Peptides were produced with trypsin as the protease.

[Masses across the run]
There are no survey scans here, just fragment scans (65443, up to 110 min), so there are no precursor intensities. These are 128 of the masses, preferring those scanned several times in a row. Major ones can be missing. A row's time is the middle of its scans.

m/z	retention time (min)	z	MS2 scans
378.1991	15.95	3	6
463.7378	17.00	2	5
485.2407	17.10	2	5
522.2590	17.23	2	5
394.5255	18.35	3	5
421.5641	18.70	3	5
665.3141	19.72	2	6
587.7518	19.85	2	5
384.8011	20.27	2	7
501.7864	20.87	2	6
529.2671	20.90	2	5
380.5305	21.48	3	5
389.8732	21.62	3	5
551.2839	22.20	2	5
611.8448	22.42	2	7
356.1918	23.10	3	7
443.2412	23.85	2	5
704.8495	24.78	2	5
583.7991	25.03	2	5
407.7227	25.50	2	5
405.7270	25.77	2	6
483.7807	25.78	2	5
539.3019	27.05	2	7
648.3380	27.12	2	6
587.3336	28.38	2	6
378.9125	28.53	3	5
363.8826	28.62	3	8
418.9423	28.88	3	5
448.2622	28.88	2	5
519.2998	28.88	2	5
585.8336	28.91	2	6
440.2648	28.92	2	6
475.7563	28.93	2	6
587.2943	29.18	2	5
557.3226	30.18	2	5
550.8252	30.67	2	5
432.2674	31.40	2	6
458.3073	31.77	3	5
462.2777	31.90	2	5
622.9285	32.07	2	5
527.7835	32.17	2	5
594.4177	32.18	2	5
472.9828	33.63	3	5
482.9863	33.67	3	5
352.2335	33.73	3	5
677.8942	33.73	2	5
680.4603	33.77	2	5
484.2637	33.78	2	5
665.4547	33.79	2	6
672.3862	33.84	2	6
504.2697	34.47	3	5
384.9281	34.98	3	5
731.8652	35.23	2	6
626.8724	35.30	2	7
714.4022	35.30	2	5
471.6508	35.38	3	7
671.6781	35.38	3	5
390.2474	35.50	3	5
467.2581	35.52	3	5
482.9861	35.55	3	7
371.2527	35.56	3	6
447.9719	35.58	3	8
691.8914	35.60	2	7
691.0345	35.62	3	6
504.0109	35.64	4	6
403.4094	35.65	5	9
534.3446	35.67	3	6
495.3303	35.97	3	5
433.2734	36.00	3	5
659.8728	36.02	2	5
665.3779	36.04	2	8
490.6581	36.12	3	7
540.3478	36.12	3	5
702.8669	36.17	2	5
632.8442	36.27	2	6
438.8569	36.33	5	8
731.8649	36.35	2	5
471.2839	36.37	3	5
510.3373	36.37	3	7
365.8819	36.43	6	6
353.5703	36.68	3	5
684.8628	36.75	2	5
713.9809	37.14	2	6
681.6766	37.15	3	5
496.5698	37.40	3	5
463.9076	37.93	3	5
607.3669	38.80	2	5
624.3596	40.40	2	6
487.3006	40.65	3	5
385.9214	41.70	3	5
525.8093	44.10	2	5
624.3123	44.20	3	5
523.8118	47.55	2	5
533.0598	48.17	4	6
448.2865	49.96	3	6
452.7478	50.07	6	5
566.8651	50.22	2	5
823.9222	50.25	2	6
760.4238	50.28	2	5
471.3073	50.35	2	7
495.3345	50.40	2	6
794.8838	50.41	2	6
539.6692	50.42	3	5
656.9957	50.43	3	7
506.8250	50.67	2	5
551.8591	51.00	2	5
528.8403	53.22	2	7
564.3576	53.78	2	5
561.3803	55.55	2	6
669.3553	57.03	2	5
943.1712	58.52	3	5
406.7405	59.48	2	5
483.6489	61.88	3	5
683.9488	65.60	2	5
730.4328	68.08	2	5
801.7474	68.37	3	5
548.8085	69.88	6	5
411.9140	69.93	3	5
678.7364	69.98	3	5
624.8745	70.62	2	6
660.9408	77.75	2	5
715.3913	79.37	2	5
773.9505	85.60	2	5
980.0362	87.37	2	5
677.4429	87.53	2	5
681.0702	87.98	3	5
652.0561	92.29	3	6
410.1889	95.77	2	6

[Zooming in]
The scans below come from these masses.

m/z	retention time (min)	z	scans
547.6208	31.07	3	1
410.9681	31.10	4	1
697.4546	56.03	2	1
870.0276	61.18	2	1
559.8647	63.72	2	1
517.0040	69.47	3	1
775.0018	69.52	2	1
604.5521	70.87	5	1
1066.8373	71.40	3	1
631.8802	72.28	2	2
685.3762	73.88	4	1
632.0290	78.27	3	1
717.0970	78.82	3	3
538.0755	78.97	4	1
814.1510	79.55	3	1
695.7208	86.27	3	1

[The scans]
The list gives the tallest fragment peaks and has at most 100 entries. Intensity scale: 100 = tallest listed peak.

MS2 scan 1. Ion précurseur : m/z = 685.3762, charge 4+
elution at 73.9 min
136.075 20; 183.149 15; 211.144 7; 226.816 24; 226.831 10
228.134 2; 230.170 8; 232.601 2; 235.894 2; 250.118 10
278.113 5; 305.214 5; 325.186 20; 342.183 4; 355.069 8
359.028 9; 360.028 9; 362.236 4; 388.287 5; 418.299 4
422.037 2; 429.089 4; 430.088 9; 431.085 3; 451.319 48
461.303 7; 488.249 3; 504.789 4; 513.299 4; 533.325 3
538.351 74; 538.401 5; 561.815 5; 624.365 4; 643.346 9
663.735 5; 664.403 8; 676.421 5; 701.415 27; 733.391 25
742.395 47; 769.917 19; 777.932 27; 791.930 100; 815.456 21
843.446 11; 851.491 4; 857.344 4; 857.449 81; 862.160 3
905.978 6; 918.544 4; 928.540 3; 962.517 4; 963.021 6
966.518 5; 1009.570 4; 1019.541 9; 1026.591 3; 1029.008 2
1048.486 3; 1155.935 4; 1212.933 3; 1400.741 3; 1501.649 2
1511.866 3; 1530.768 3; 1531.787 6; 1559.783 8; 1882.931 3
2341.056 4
What each peak is: {"451.319": "y1", "538.351": "y2", "701.415": "y3", "815.456": "y4", "928.540": "y5", "513.299": "y6^2", "362.236": "b1", "461.303": "b2", "624.365": "b3", "851.491": "b5", "966.518": "b6", "561.815": "b7^2", "643.346": "b8^2", "742.395": "b10^2", "791.930": "b11^2", "857.449": "b12^2", "905.978": "b13^2", "962.517": "b14^2", "1019.541": "b15^2", "504.789": "y6-NH3^2", "733.391": "b10-H2O^2", "183.149": "internal PL-CO", "211.144": "internal PL", "228.134": "internal QV", "250.118": "internal NY-CO", "278.113": "internal NY", "325.186": "internal PLN", "342.183": "internal MPL", "488.249": "internal PLNY", "136.075": "imm(Y)", "305.214": "whole tag", "963.021": "b14^2 isotope"}
Peptide call: [TMTpro]-GVYQVDRYPTVMPLNYSK[TMTpro] 0.99

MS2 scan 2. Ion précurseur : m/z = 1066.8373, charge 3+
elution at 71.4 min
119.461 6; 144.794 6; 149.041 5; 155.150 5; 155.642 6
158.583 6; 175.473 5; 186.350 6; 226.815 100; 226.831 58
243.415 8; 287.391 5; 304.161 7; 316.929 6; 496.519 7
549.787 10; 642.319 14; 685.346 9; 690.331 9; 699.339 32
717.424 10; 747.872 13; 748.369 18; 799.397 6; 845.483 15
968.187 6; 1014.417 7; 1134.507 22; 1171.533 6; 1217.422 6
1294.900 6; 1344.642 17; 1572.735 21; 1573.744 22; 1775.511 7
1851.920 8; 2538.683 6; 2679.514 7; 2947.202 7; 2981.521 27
What each peak is: {"304.161": "y2", "1134.507": "y10", "1344.642": "y12", "1572.735": "y14", "717.424": "b4", "845.483": "b5", "642.319": "b9^2", "699.339": "b10^2", "747.872": "b11^2", "690.331": "b10-H2O^2", "748.369": "b11^2 isotope", "1573.744": "y14 isotope"}
Peptide call: [TMTpro]-QANVQHDADNPMPMPIPEGAFAEEER selected as M+1 0.90

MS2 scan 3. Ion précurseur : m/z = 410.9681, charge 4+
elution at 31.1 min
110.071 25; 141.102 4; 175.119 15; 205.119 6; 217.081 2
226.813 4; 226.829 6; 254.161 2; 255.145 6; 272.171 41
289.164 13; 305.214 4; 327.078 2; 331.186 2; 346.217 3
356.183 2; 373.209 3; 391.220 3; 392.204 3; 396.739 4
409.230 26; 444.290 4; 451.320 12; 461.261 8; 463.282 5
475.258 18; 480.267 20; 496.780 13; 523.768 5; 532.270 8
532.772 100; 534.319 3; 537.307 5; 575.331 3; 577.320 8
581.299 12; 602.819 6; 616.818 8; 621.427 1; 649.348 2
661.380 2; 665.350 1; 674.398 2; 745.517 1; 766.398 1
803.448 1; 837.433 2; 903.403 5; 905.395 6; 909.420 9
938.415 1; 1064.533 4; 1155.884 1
What each peak is: {"175.119": "y1", "272.171": "y2", "409.230": "y3", "205.119": "y3^2", "480.267": "y4", "577.320": "y5", "289.164": "y5^2", "346.217": "b3^2", "475.258": "b5^2", "1064.533": "b6", "532.772": "b6^2", "581.299": "b7^2", "616.818": "b8^2", "254.161": "y2-H2O", "255.145": "y2-NH3", "391.220": "y3-H2O", "392.204": "y3-NH3", "575.331": "b2-NH3", "674.398": "b3-NH3", "523.768": "b6-H2O^2", "110.071": "imm(H)", "305.214": "whole tag"}
Peptide call: [TMTpro]-RMVEEDPAHPR 0.99

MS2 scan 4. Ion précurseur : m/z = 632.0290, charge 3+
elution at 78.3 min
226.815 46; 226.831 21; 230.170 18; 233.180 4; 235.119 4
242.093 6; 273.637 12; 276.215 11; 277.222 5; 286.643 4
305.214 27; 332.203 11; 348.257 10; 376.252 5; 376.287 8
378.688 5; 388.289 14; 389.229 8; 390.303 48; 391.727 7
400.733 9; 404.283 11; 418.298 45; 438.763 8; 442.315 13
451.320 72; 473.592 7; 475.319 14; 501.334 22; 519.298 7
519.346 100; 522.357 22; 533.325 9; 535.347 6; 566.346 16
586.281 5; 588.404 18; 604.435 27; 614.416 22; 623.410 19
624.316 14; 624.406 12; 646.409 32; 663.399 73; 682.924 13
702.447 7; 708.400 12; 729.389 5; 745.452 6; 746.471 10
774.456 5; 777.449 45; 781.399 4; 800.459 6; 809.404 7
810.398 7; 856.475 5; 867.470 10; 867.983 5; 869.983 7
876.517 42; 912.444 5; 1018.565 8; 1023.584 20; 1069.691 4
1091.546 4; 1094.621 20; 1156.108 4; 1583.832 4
What each peak is: {"451.320": "y1", "566.346": "y2", "663.399": "y3", "332.203": "y3^2", "800.459": "y4", "400.733": "y4^2", "1018.565": "y6", "404.283": "b1", "533.325": "b2", "646.409": "b3", "777.449": "b4", "876.517": "b5", "1023.584": "b6", "1094.621": "b7", "391.727": "y4-H2O^2", "376.287": "a1", "305.214": "whole tag"}
Peptide call: [TMTpro]-VELMVFAHPDK[TMTpro] 0.99

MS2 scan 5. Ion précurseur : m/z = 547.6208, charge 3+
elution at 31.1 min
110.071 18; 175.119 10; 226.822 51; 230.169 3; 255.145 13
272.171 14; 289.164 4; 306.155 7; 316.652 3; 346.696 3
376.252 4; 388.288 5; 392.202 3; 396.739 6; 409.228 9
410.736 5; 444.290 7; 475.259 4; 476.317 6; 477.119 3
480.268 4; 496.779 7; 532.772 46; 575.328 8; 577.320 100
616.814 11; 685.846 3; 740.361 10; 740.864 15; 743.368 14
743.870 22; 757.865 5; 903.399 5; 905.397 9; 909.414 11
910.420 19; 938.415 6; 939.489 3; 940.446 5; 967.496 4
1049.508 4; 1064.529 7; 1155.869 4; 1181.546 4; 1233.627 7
Same neutral mass as scan 3, in a different charge state and at about the same time. Shared peaks include scan 3's b6^2, b8^2, y1, y2, y3, y4, y5 and y5^2.
What each peak is: {"175.119": "y1", "272.171": "y2", "409.228": "y3", "480.268": "y4", "577.320": "y5", "289.164": "y5^2", "1049.508": "y9", "410.736": "b4^2", "475.259": "b5^2", "1064.529": "b6", "532.772": "b6^2", "616.814": "b8^2", "255.145": "y2-NH3", "392.202": "y3-NH3", "575.328": "b2-NH3", "306.155": "internal PAH", "110.071": "imm(H)"}
Peptide call: [TMTpro]-RMVEEDPAHPR 0.99

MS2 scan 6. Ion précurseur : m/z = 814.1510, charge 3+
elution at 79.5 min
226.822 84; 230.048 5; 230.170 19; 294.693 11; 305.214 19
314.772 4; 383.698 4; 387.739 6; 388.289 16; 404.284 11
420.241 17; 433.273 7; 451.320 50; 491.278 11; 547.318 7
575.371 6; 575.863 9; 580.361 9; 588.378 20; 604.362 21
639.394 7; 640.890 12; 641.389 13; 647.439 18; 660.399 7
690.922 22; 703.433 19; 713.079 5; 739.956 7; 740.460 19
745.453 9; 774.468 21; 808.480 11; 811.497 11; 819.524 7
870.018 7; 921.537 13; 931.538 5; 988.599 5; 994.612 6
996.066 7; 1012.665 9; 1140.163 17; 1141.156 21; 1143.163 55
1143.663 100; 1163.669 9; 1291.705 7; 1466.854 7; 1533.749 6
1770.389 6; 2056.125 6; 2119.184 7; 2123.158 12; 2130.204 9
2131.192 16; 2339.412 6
What each peak is: {"451.320": "y1", "580.361": "y2", "1012.665": "y3", "575.371": "y4^2", "639.394": "y5^2", "420.241": "b1", "491.278": "b2", "604.362": "b3", "703.433": "b4", "774.468": "b5", "921.537": "b6", "1163.669": "b8", "808.480": "parent-NH3^3", "305.214": "whole tag"}
Peptide call: [TMTpro]-DALVAFLEQHK[TMTpro]EK[TMTpro] 0.99

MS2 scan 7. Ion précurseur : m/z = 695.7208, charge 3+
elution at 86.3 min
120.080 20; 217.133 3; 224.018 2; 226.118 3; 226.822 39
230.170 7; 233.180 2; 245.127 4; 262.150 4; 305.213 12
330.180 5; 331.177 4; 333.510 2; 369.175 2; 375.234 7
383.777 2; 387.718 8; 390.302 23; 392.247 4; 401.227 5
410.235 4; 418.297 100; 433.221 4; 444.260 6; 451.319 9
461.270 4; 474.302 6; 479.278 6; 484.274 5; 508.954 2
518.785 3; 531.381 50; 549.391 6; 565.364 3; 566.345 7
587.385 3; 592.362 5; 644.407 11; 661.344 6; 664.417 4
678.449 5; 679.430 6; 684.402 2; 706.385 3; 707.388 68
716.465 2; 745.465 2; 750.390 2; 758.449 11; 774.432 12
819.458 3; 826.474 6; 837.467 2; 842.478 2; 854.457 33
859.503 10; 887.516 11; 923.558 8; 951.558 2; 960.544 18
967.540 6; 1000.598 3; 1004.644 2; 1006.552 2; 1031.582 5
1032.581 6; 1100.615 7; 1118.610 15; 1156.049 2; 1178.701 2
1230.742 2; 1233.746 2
What each peak is: {"262.150": "y2", "375.234": "y3", "474.302": "y4", "587.385": "y5", "644.407": "y6", "758.449": "y7", "859.503": "y8", "960.544": "y9", "1031.582": "y10", "1118.610": "y11", "392.247": "b1", "479.278": "b2", "592.362": "b3", "707.388": "b4", "854.457": "b5", "967.540": "b6", "245.127": "y2-NH3", "842.478": "y8-NH3", "461.270": "b2-H2O", "120.080": "imm(F)", "305.213": "whole tag", "1032.581": "y10 isotope"}
Peptide call: [TMTpro]-SSLDFLSATTNGLVLSR 0.99

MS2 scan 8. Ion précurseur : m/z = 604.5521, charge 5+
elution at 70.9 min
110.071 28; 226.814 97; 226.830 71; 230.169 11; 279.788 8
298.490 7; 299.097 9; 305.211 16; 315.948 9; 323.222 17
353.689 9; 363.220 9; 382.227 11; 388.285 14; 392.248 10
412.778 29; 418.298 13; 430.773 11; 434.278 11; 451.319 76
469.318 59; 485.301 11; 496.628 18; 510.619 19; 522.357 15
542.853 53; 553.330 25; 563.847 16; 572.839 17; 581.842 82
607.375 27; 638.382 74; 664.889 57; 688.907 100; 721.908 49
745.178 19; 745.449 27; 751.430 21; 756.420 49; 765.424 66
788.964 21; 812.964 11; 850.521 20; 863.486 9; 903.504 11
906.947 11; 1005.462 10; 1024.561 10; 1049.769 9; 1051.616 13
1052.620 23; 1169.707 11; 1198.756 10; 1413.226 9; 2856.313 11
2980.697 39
What each peak is: {"434.278": "y7^2", "553.330": "y9^2", "581.842": "y10^2", "638.382": "y11^2", "688.907": "y12^2", "745.449": "y13^2", "788.964": "y14^2", "903.504": "y16^2", "392.248": "b1", "412.778": "b2^2", "469.318": "b3^2", "542.853": "b4^2", "607.375": "b5^2", "664.889": "b6^2", "721.908": "b7^2", "765.424": "b8^2", "850.521": "y7-NH3", "572.839": "y10-H2O^2", "756.420": "b8-H2O^2", "812.964": "b9-H2O^2", "863.486": "b10-H2O^2", "110.071": "imm(H)", "305.211": "whole tag"}
Peptide call: [TMTpro]-SK[TMTpro]IFEDNSLTIGHTPLVRLNR 0.99

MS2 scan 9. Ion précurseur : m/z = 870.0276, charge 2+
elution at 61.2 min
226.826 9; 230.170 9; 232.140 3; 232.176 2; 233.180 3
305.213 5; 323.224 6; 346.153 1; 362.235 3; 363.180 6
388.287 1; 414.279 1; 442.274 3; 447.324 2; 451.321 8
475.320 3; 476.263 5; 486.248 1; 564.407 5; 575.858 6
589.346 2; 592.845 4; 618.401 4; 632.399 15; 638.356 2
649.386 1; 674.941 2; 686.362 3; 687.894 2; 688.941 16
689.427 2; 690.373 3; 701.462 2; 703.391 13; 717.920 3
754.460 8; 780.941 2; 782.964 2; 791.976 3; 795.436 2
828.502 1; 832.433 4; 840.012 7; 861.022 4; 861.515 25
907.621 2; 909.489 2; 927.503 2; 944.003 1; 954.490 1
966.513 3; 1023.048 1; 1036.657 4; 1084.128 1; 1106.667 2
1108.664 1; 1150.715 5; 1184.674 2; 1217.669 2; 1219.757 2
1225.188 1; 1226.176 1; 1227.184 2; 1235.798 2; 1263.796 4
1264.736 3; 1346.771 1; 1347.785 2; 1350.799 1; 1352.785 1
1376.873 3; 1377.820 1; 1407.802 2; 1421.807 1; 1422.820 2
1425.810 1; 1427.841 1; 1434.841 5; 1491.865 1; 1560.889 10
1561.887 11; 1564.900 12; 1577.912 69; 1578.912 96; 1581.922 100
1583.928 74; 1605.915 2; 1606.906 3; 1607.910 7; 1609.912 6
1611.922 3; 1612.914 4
What each peak is: {"232.140": "y2", "363.180": "y3", "476.263": "y4", "589.346": "y5", "703.391": "y6", "832.433": "y7", "1264.736": "y8", "1377.820": "y9", "362.235": "b1", "475.320": "b2", "907.621": "b3", "1036.657": "b4", "1150.715": "b5", "575.858": "b5^2", "1263.796": "b6", "632.399": "b6^2", "1376.873": "b7", "688.941": "b7^2", "754.460": "b8^2", "782.964": "b9^2", "346.153": "y3-NH3", "686.362": "y6-NH3", "447.324": "a2", "1235.798": "a6", "861.022": "parent-H2O^2", "861.515": "parent-NH3^2", "305.213": "whole tag"}
Peptide call: [TMTpro]-GLK[TMTpro]ENIIMGR 0.99

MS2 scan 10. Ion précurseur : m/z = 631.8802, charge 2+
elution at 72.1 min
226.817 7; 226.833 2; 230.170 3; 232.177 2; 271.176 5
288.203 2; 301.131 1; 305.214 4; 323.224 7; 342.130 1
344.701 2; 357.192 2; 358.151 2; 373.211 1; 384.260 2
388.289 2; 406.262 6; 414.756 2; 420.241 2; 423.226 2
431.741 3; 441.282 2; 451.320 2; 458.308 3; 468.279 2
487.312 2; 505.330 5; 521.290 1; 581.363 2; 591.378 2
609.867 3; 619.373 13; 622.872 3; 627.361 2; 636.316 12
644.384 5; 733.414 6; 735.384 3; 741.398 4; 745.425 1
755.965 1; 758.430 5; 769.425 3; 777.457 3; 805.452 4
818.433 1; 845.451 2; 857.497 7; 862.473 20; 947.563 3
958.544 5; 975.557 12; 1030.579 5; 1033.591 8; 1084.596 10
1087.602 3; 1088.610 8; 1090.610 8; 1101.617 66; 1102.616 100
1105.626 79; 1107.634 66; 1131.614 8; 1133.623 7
What each peak is: {"288.203": "y2", "458.308": "y4", "644.384": "y5", "758.430": "y6", "857.497": "y7", "406.262": "b1", "505.330": "b2", "619.373": "b3", "805.452": "b4", "862.473": "b5", "975.557": "b6", "271.176": "y2-NH3", "384.260": "y3-NH3", "441.282": "y4-NH3", "627.361": "y5-NH3", "741.398": "y6-NH3", "845.451": "b5-NH3", "591.378": "a3", "777.457": "a4", "947.563": "a6", "622.872": "parent-H2O^2", "305.214": "whole tag"}
Peptide call: [TMTpro]-TVNWGLIR 0.50; else [TMTpro]-TVNWGLLR 0.25; else [TMTpro]-TVNWGILR 0.25

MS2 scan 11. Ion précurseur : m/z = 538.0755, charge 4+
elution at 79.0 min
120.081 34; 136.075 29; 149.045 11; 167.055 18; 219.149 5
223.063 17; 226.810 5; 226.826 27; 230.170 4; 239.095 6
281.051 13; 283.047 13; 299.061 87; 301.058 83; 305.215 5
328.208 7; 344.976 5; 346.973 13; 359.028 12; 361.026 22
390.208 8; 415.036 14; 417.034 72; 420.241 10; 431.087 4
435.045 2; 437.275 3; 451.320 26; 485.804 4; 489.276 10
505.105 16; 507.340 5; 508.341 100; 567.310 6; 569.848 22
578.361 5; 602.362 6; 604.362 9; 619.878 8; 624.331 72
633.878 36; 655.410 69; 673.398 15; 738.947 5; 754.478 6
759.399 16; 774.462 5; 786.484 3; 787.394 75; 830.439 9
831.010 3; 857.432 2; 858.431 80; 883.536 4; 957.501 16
What each peak is: {"390.208": "y4", "489.276": "y5", "602.362": "y6", "673.398": "y7", "786.484": "y8", "883.536": "y9", "604.362": "b3", "437.275": "b5^2", "485.804": "b6^2", "569.848": "b8^2", "633.878": "b9^2", "738.947": "b11^2", "774.462": "b12^2", "831.010": "b13^2", "305.215": "whole tag"}
Peptide call: [TMTpro]-ALDIRPPAQPLALVSGAR 0.90
Probably mixed in: [TMTpro]-DFGYAVFGK[TMTpro] [z=3] - y1 451.320, y2 508.341, b2 567.310, b3 624.331, y3 655.410, y4 754.478, b4 787.394, b5 858.431, b6 957.501

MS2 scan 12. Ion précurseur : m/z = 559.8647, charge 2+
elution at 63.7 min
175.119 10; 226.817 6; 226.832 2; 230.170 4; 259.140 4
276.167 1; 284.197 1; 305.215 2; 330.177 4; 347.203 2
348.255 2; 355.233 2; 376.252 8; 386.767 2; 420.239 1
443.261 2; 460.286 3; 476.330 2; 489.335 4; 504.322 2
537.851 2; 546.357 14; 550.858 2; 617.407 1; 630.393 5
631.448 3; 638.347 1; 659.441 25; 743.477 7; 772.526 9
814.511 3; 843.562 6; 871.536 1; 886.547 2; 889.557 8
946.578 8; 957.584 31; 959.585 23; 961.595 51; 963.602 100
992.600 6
What each peak is: {"175.119": "y1", "276.167": "y2", "347.203": "y3", "460.286": "y4", "630.393": "y6", "743.477": "y7", "376.252": "b1", "489.335": "b2", "546.357": "b3", "659.441": "b4", "772.526": "b5", "843.562": "b6", "259.140": "y2-NH3", "330.177": "y3-NH3", "443.261": "y4-NH3", "348.255": "a1", "631.448": "a4", "550.858": "parent-H2O^2", "284.197": "internal LGI", "355.233": "internal GIIA", "305.215": "whole tag"}
Peptide call: [TMTpro]-ALGIIATR 0.99

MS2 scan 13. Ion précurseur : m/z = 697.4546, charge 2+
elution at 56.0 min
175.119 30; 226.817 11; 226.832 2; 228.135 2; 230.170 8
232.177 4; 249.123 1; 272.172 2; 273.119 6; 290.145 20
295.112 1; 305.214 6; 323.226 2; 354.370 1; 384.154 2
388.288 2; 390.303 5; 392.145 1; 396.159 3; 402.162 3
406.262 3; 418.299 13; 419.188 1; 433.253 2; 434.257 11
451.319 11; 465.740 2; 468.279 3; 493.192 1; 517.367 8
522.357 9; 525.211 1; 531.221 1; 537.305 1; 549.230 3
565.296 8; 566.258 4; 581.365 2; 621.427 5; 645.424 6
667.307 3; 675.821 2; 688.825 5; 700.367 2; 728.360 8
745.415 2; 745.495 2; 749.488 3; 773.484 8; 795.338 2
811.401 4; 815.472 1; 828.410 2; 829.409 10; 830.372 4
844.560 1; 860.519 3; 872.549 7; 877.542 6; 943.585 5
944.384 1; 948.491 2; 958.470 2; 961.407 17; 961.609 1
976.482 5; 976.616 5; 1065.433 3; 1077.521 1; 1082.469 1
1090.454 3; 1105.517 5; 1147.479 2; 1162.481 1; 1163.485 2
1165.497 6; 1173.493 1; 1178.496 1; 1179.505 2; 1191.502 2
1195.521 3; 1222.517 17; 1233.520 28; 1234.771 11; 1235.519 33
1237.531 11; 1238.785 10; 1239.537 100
What each peak is: {"451.319": "y1", "522.357": "y2", "621.427": "y3", "749.488": "y4", "877.542": "y5", "976.616": "y6", "418.299": "b1", "517.367": "b2", "645.424": "b3", "773.484": "b4", "872.549": "b5", "943.585": "b6", "860.519": "y5-NH3", "390.303": "a1", "844.560": "a5", "305.214": "whole tag"}
Peptide call: [TMTpro]-LVQQVAK[TMTpro] 0.99

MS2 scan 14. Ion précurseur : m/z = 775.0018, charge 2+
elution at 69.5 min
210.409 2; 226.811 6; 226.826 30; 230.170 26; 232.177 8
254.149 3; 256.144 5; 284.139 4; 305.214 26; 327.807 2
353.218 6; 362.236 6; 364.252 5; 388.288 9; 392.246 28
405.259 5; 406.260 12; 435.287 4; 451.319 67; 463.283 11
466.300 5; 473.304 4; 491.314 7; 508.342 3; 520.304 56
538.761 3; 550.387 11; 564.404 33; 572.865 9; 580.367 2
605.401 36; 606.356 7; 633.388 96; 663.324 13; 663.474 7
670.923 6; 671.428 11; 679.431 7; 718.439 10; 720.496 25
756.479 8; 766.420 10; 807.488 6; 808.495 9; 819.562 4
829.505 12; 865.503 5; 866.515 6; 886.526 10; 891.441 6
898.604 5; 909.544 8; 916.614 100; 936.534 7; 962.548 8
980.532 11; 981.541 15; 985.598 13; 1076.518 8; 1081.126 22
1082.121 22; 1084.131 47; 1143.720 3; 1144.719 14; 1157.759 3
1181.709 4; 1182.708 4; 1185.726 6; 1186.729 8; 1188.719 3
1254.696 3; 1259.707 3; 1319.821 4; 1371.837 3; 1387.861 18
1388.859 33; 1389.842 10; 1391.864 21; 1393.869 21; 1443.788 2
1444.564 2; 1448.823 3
What each peak is: {"451.319": "y1", "564.404": "y2", "663.474": "y3", "720.496": "y4", "819.562": "y5", "916.614": "y6", "1157.759": "y9", "392.246": "b1", "463.283": "b2", "520.304": "b3", "633.388": "b4", "829.505": "b6", "886.526": "b7", "985.598": "b8", "364.252": "a1", "435.287": "a2", "254.149": "internal PVG", "353.218": "internal PVGV", "466.300": "internal PVGVI", "305.214": "whole tag"}
Peptide call: [TMTpro]-SAGIPVGVIK[TMTpro] 0.99
Probably mixed in: [TMTpro]-SVNIFDK[TMTpro]TGAEVK[TMTpro] [z=3] - b2 491.314, y2 550.387, y3 679.431, b4 718.439, y5 807.488, b6 980.532

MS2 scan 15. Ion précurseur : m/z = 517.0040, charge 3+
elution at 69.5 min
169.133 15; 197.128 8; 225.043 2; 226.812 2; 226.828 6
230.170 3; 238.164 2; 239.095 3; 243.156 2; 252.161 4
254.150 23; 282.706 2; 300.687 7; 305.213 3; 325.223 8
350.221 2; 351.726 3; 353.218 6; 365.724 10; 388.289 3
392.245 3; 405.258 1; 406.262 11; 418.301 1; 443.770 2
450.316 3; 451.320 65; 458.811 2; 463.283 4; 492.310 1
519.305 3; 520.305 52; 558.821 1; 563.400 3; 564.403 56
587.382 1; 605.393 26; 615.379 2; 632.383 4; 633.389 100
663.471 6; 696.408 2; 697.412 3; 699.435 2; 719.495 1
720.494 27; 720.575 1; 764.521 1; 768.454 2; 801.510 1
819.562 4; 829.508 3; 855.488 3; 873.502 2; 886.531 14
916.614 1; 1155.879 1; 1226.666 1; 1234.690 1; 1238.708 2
The same neutral mass as scan 14, in a different charge state and at about the same time. The peaks in common include that scan's b6, b7, y1, y2, y3, y4, y5 and y6.
What each peak is: {"451.320": "y1", "564.403": "y2", "282.706": "y2^2", "663.471": "y3", "720.494": "y4", "819.562": "y5", "916.614": "y6", "458.811": "y6^2", "392.245": "b1", "463.283": "b2", "520.305": "b3", "633.389": "b4", "829.508": "b6", "886.531": "b7", "615.379": "b4-H2O", "492.310": "a3", "605.393": "a4", "801.510": "a6", "169.133": "internal PV-CO", "197.128": "internal PV", "254.150": "internal PVG", "353.218": "internal PVGV", "305.213": "whole tag"}
Peptide call: [TMTpro]-SAGIPVGVIK[TMTpro] 0.99

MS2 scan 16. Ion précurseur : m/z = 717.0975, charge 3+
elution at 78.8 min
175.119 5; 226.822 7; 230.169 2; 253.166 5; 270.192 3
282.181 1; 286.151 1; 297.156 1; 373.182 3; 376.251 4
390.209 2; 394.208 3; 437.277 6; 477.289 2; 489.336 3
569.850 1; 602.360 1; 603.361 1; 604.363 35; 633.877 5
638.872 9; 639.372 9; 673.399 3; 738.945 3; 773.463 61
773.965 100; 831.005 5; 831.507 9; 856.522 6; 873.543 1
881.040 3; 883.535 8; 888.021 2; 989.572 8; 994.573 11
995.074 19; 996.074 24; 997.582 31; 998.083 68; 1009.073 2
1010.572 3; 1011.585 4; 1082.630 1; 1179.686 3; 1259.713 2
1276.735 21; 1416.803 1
Same neutral mass as scan 11, at another charge and at about the same time. Recurring here: scan 11's b8^2, b9^2, b11^2, b13^2, y4, y6, y7 and y9.
What each peak is: {"175.119": "y1", "390.209": "y4", "602.360": "y6", "673.399": "y7", "883.535": "y9", "1011.585": "y10", "1082.630": "y11", "1179.686": "y12", "1276.735": "y13", "638.872": "y13^2", "773.463": "y15^2", "376.251": "b1", "489.336": "b2", "604.363": "b3", "873.543": "b5", "437.277": "b5^2", "569.850": "b8^2", "633.877": "b9^2", "738.945": "b11^2", "831.005": "b13^2", "286.151": "y3-NH3", "373.182": "y4-NH3", "994.573": "y10-NH3", "1259.713": "y13-NH3", "856.522": "b5-NH3", "477.289": "b6-NH3^2", "270.192": "internal IR", "282.181": "internal PLA", "297.156": "internal PAQ", "394.208": "internal PPAQ", "639.372": "y13^2 isotope", "773.965": "y15^2 isotope", "831.507": "b13^2 isotope"}
Peptide call: [TMTpro]-ALDIRPPAQPLALVSGAR 0.99

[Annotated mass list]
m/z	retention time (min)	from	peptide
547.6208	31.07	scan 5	[TMTpro]-RMVEEDPAHPR
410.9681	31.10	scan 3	[TMTpro]-RMVEEDPAHPR
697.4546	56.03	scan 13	[TMTpro]-LVQQVAK[TMTpro]
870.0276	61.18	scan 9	[TMTpro]-GLK[TMTpro]ENIIMGR
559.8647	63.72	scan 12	[TMTpro]-ALGIIATR
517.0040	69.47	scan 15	[TMTpro]-SAGIPVGVIK[TMTpro]
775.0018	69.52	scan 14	[TMTpro]-SAGIPVGVIK[TMTpro]
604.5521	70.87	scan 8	[TMTpro]-SK[TMTpro]IFEDNSLTIGHTPLVRLNR
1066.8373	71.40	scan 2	[TMTpro]-QANVQHDADNPMPMPIPEGAFAEEER selected as M+1
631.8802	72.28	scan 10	[TMTpro]-TVNWGLIR (I or L uncertain)
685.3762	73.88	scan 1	[TMTpro]-GVYQVDRYPTVMPLNYSK[TMTpro]
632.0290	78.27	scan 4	[TMTpro]-VELMVFAHPDK[TMTpro]
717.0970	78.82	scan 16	[TMTpro]-ALDIRPPAQPLALVSGAR
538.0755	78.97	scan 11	[TMTpro]-ALDIRPPAQPLALVSGAR
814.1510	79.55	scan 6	[TMTpro]-DALVAFLEQHK[TMTpro]EK[TMTpro]
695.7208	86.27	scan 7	[TMTpro]-SSLDFLSATTNGLVLSR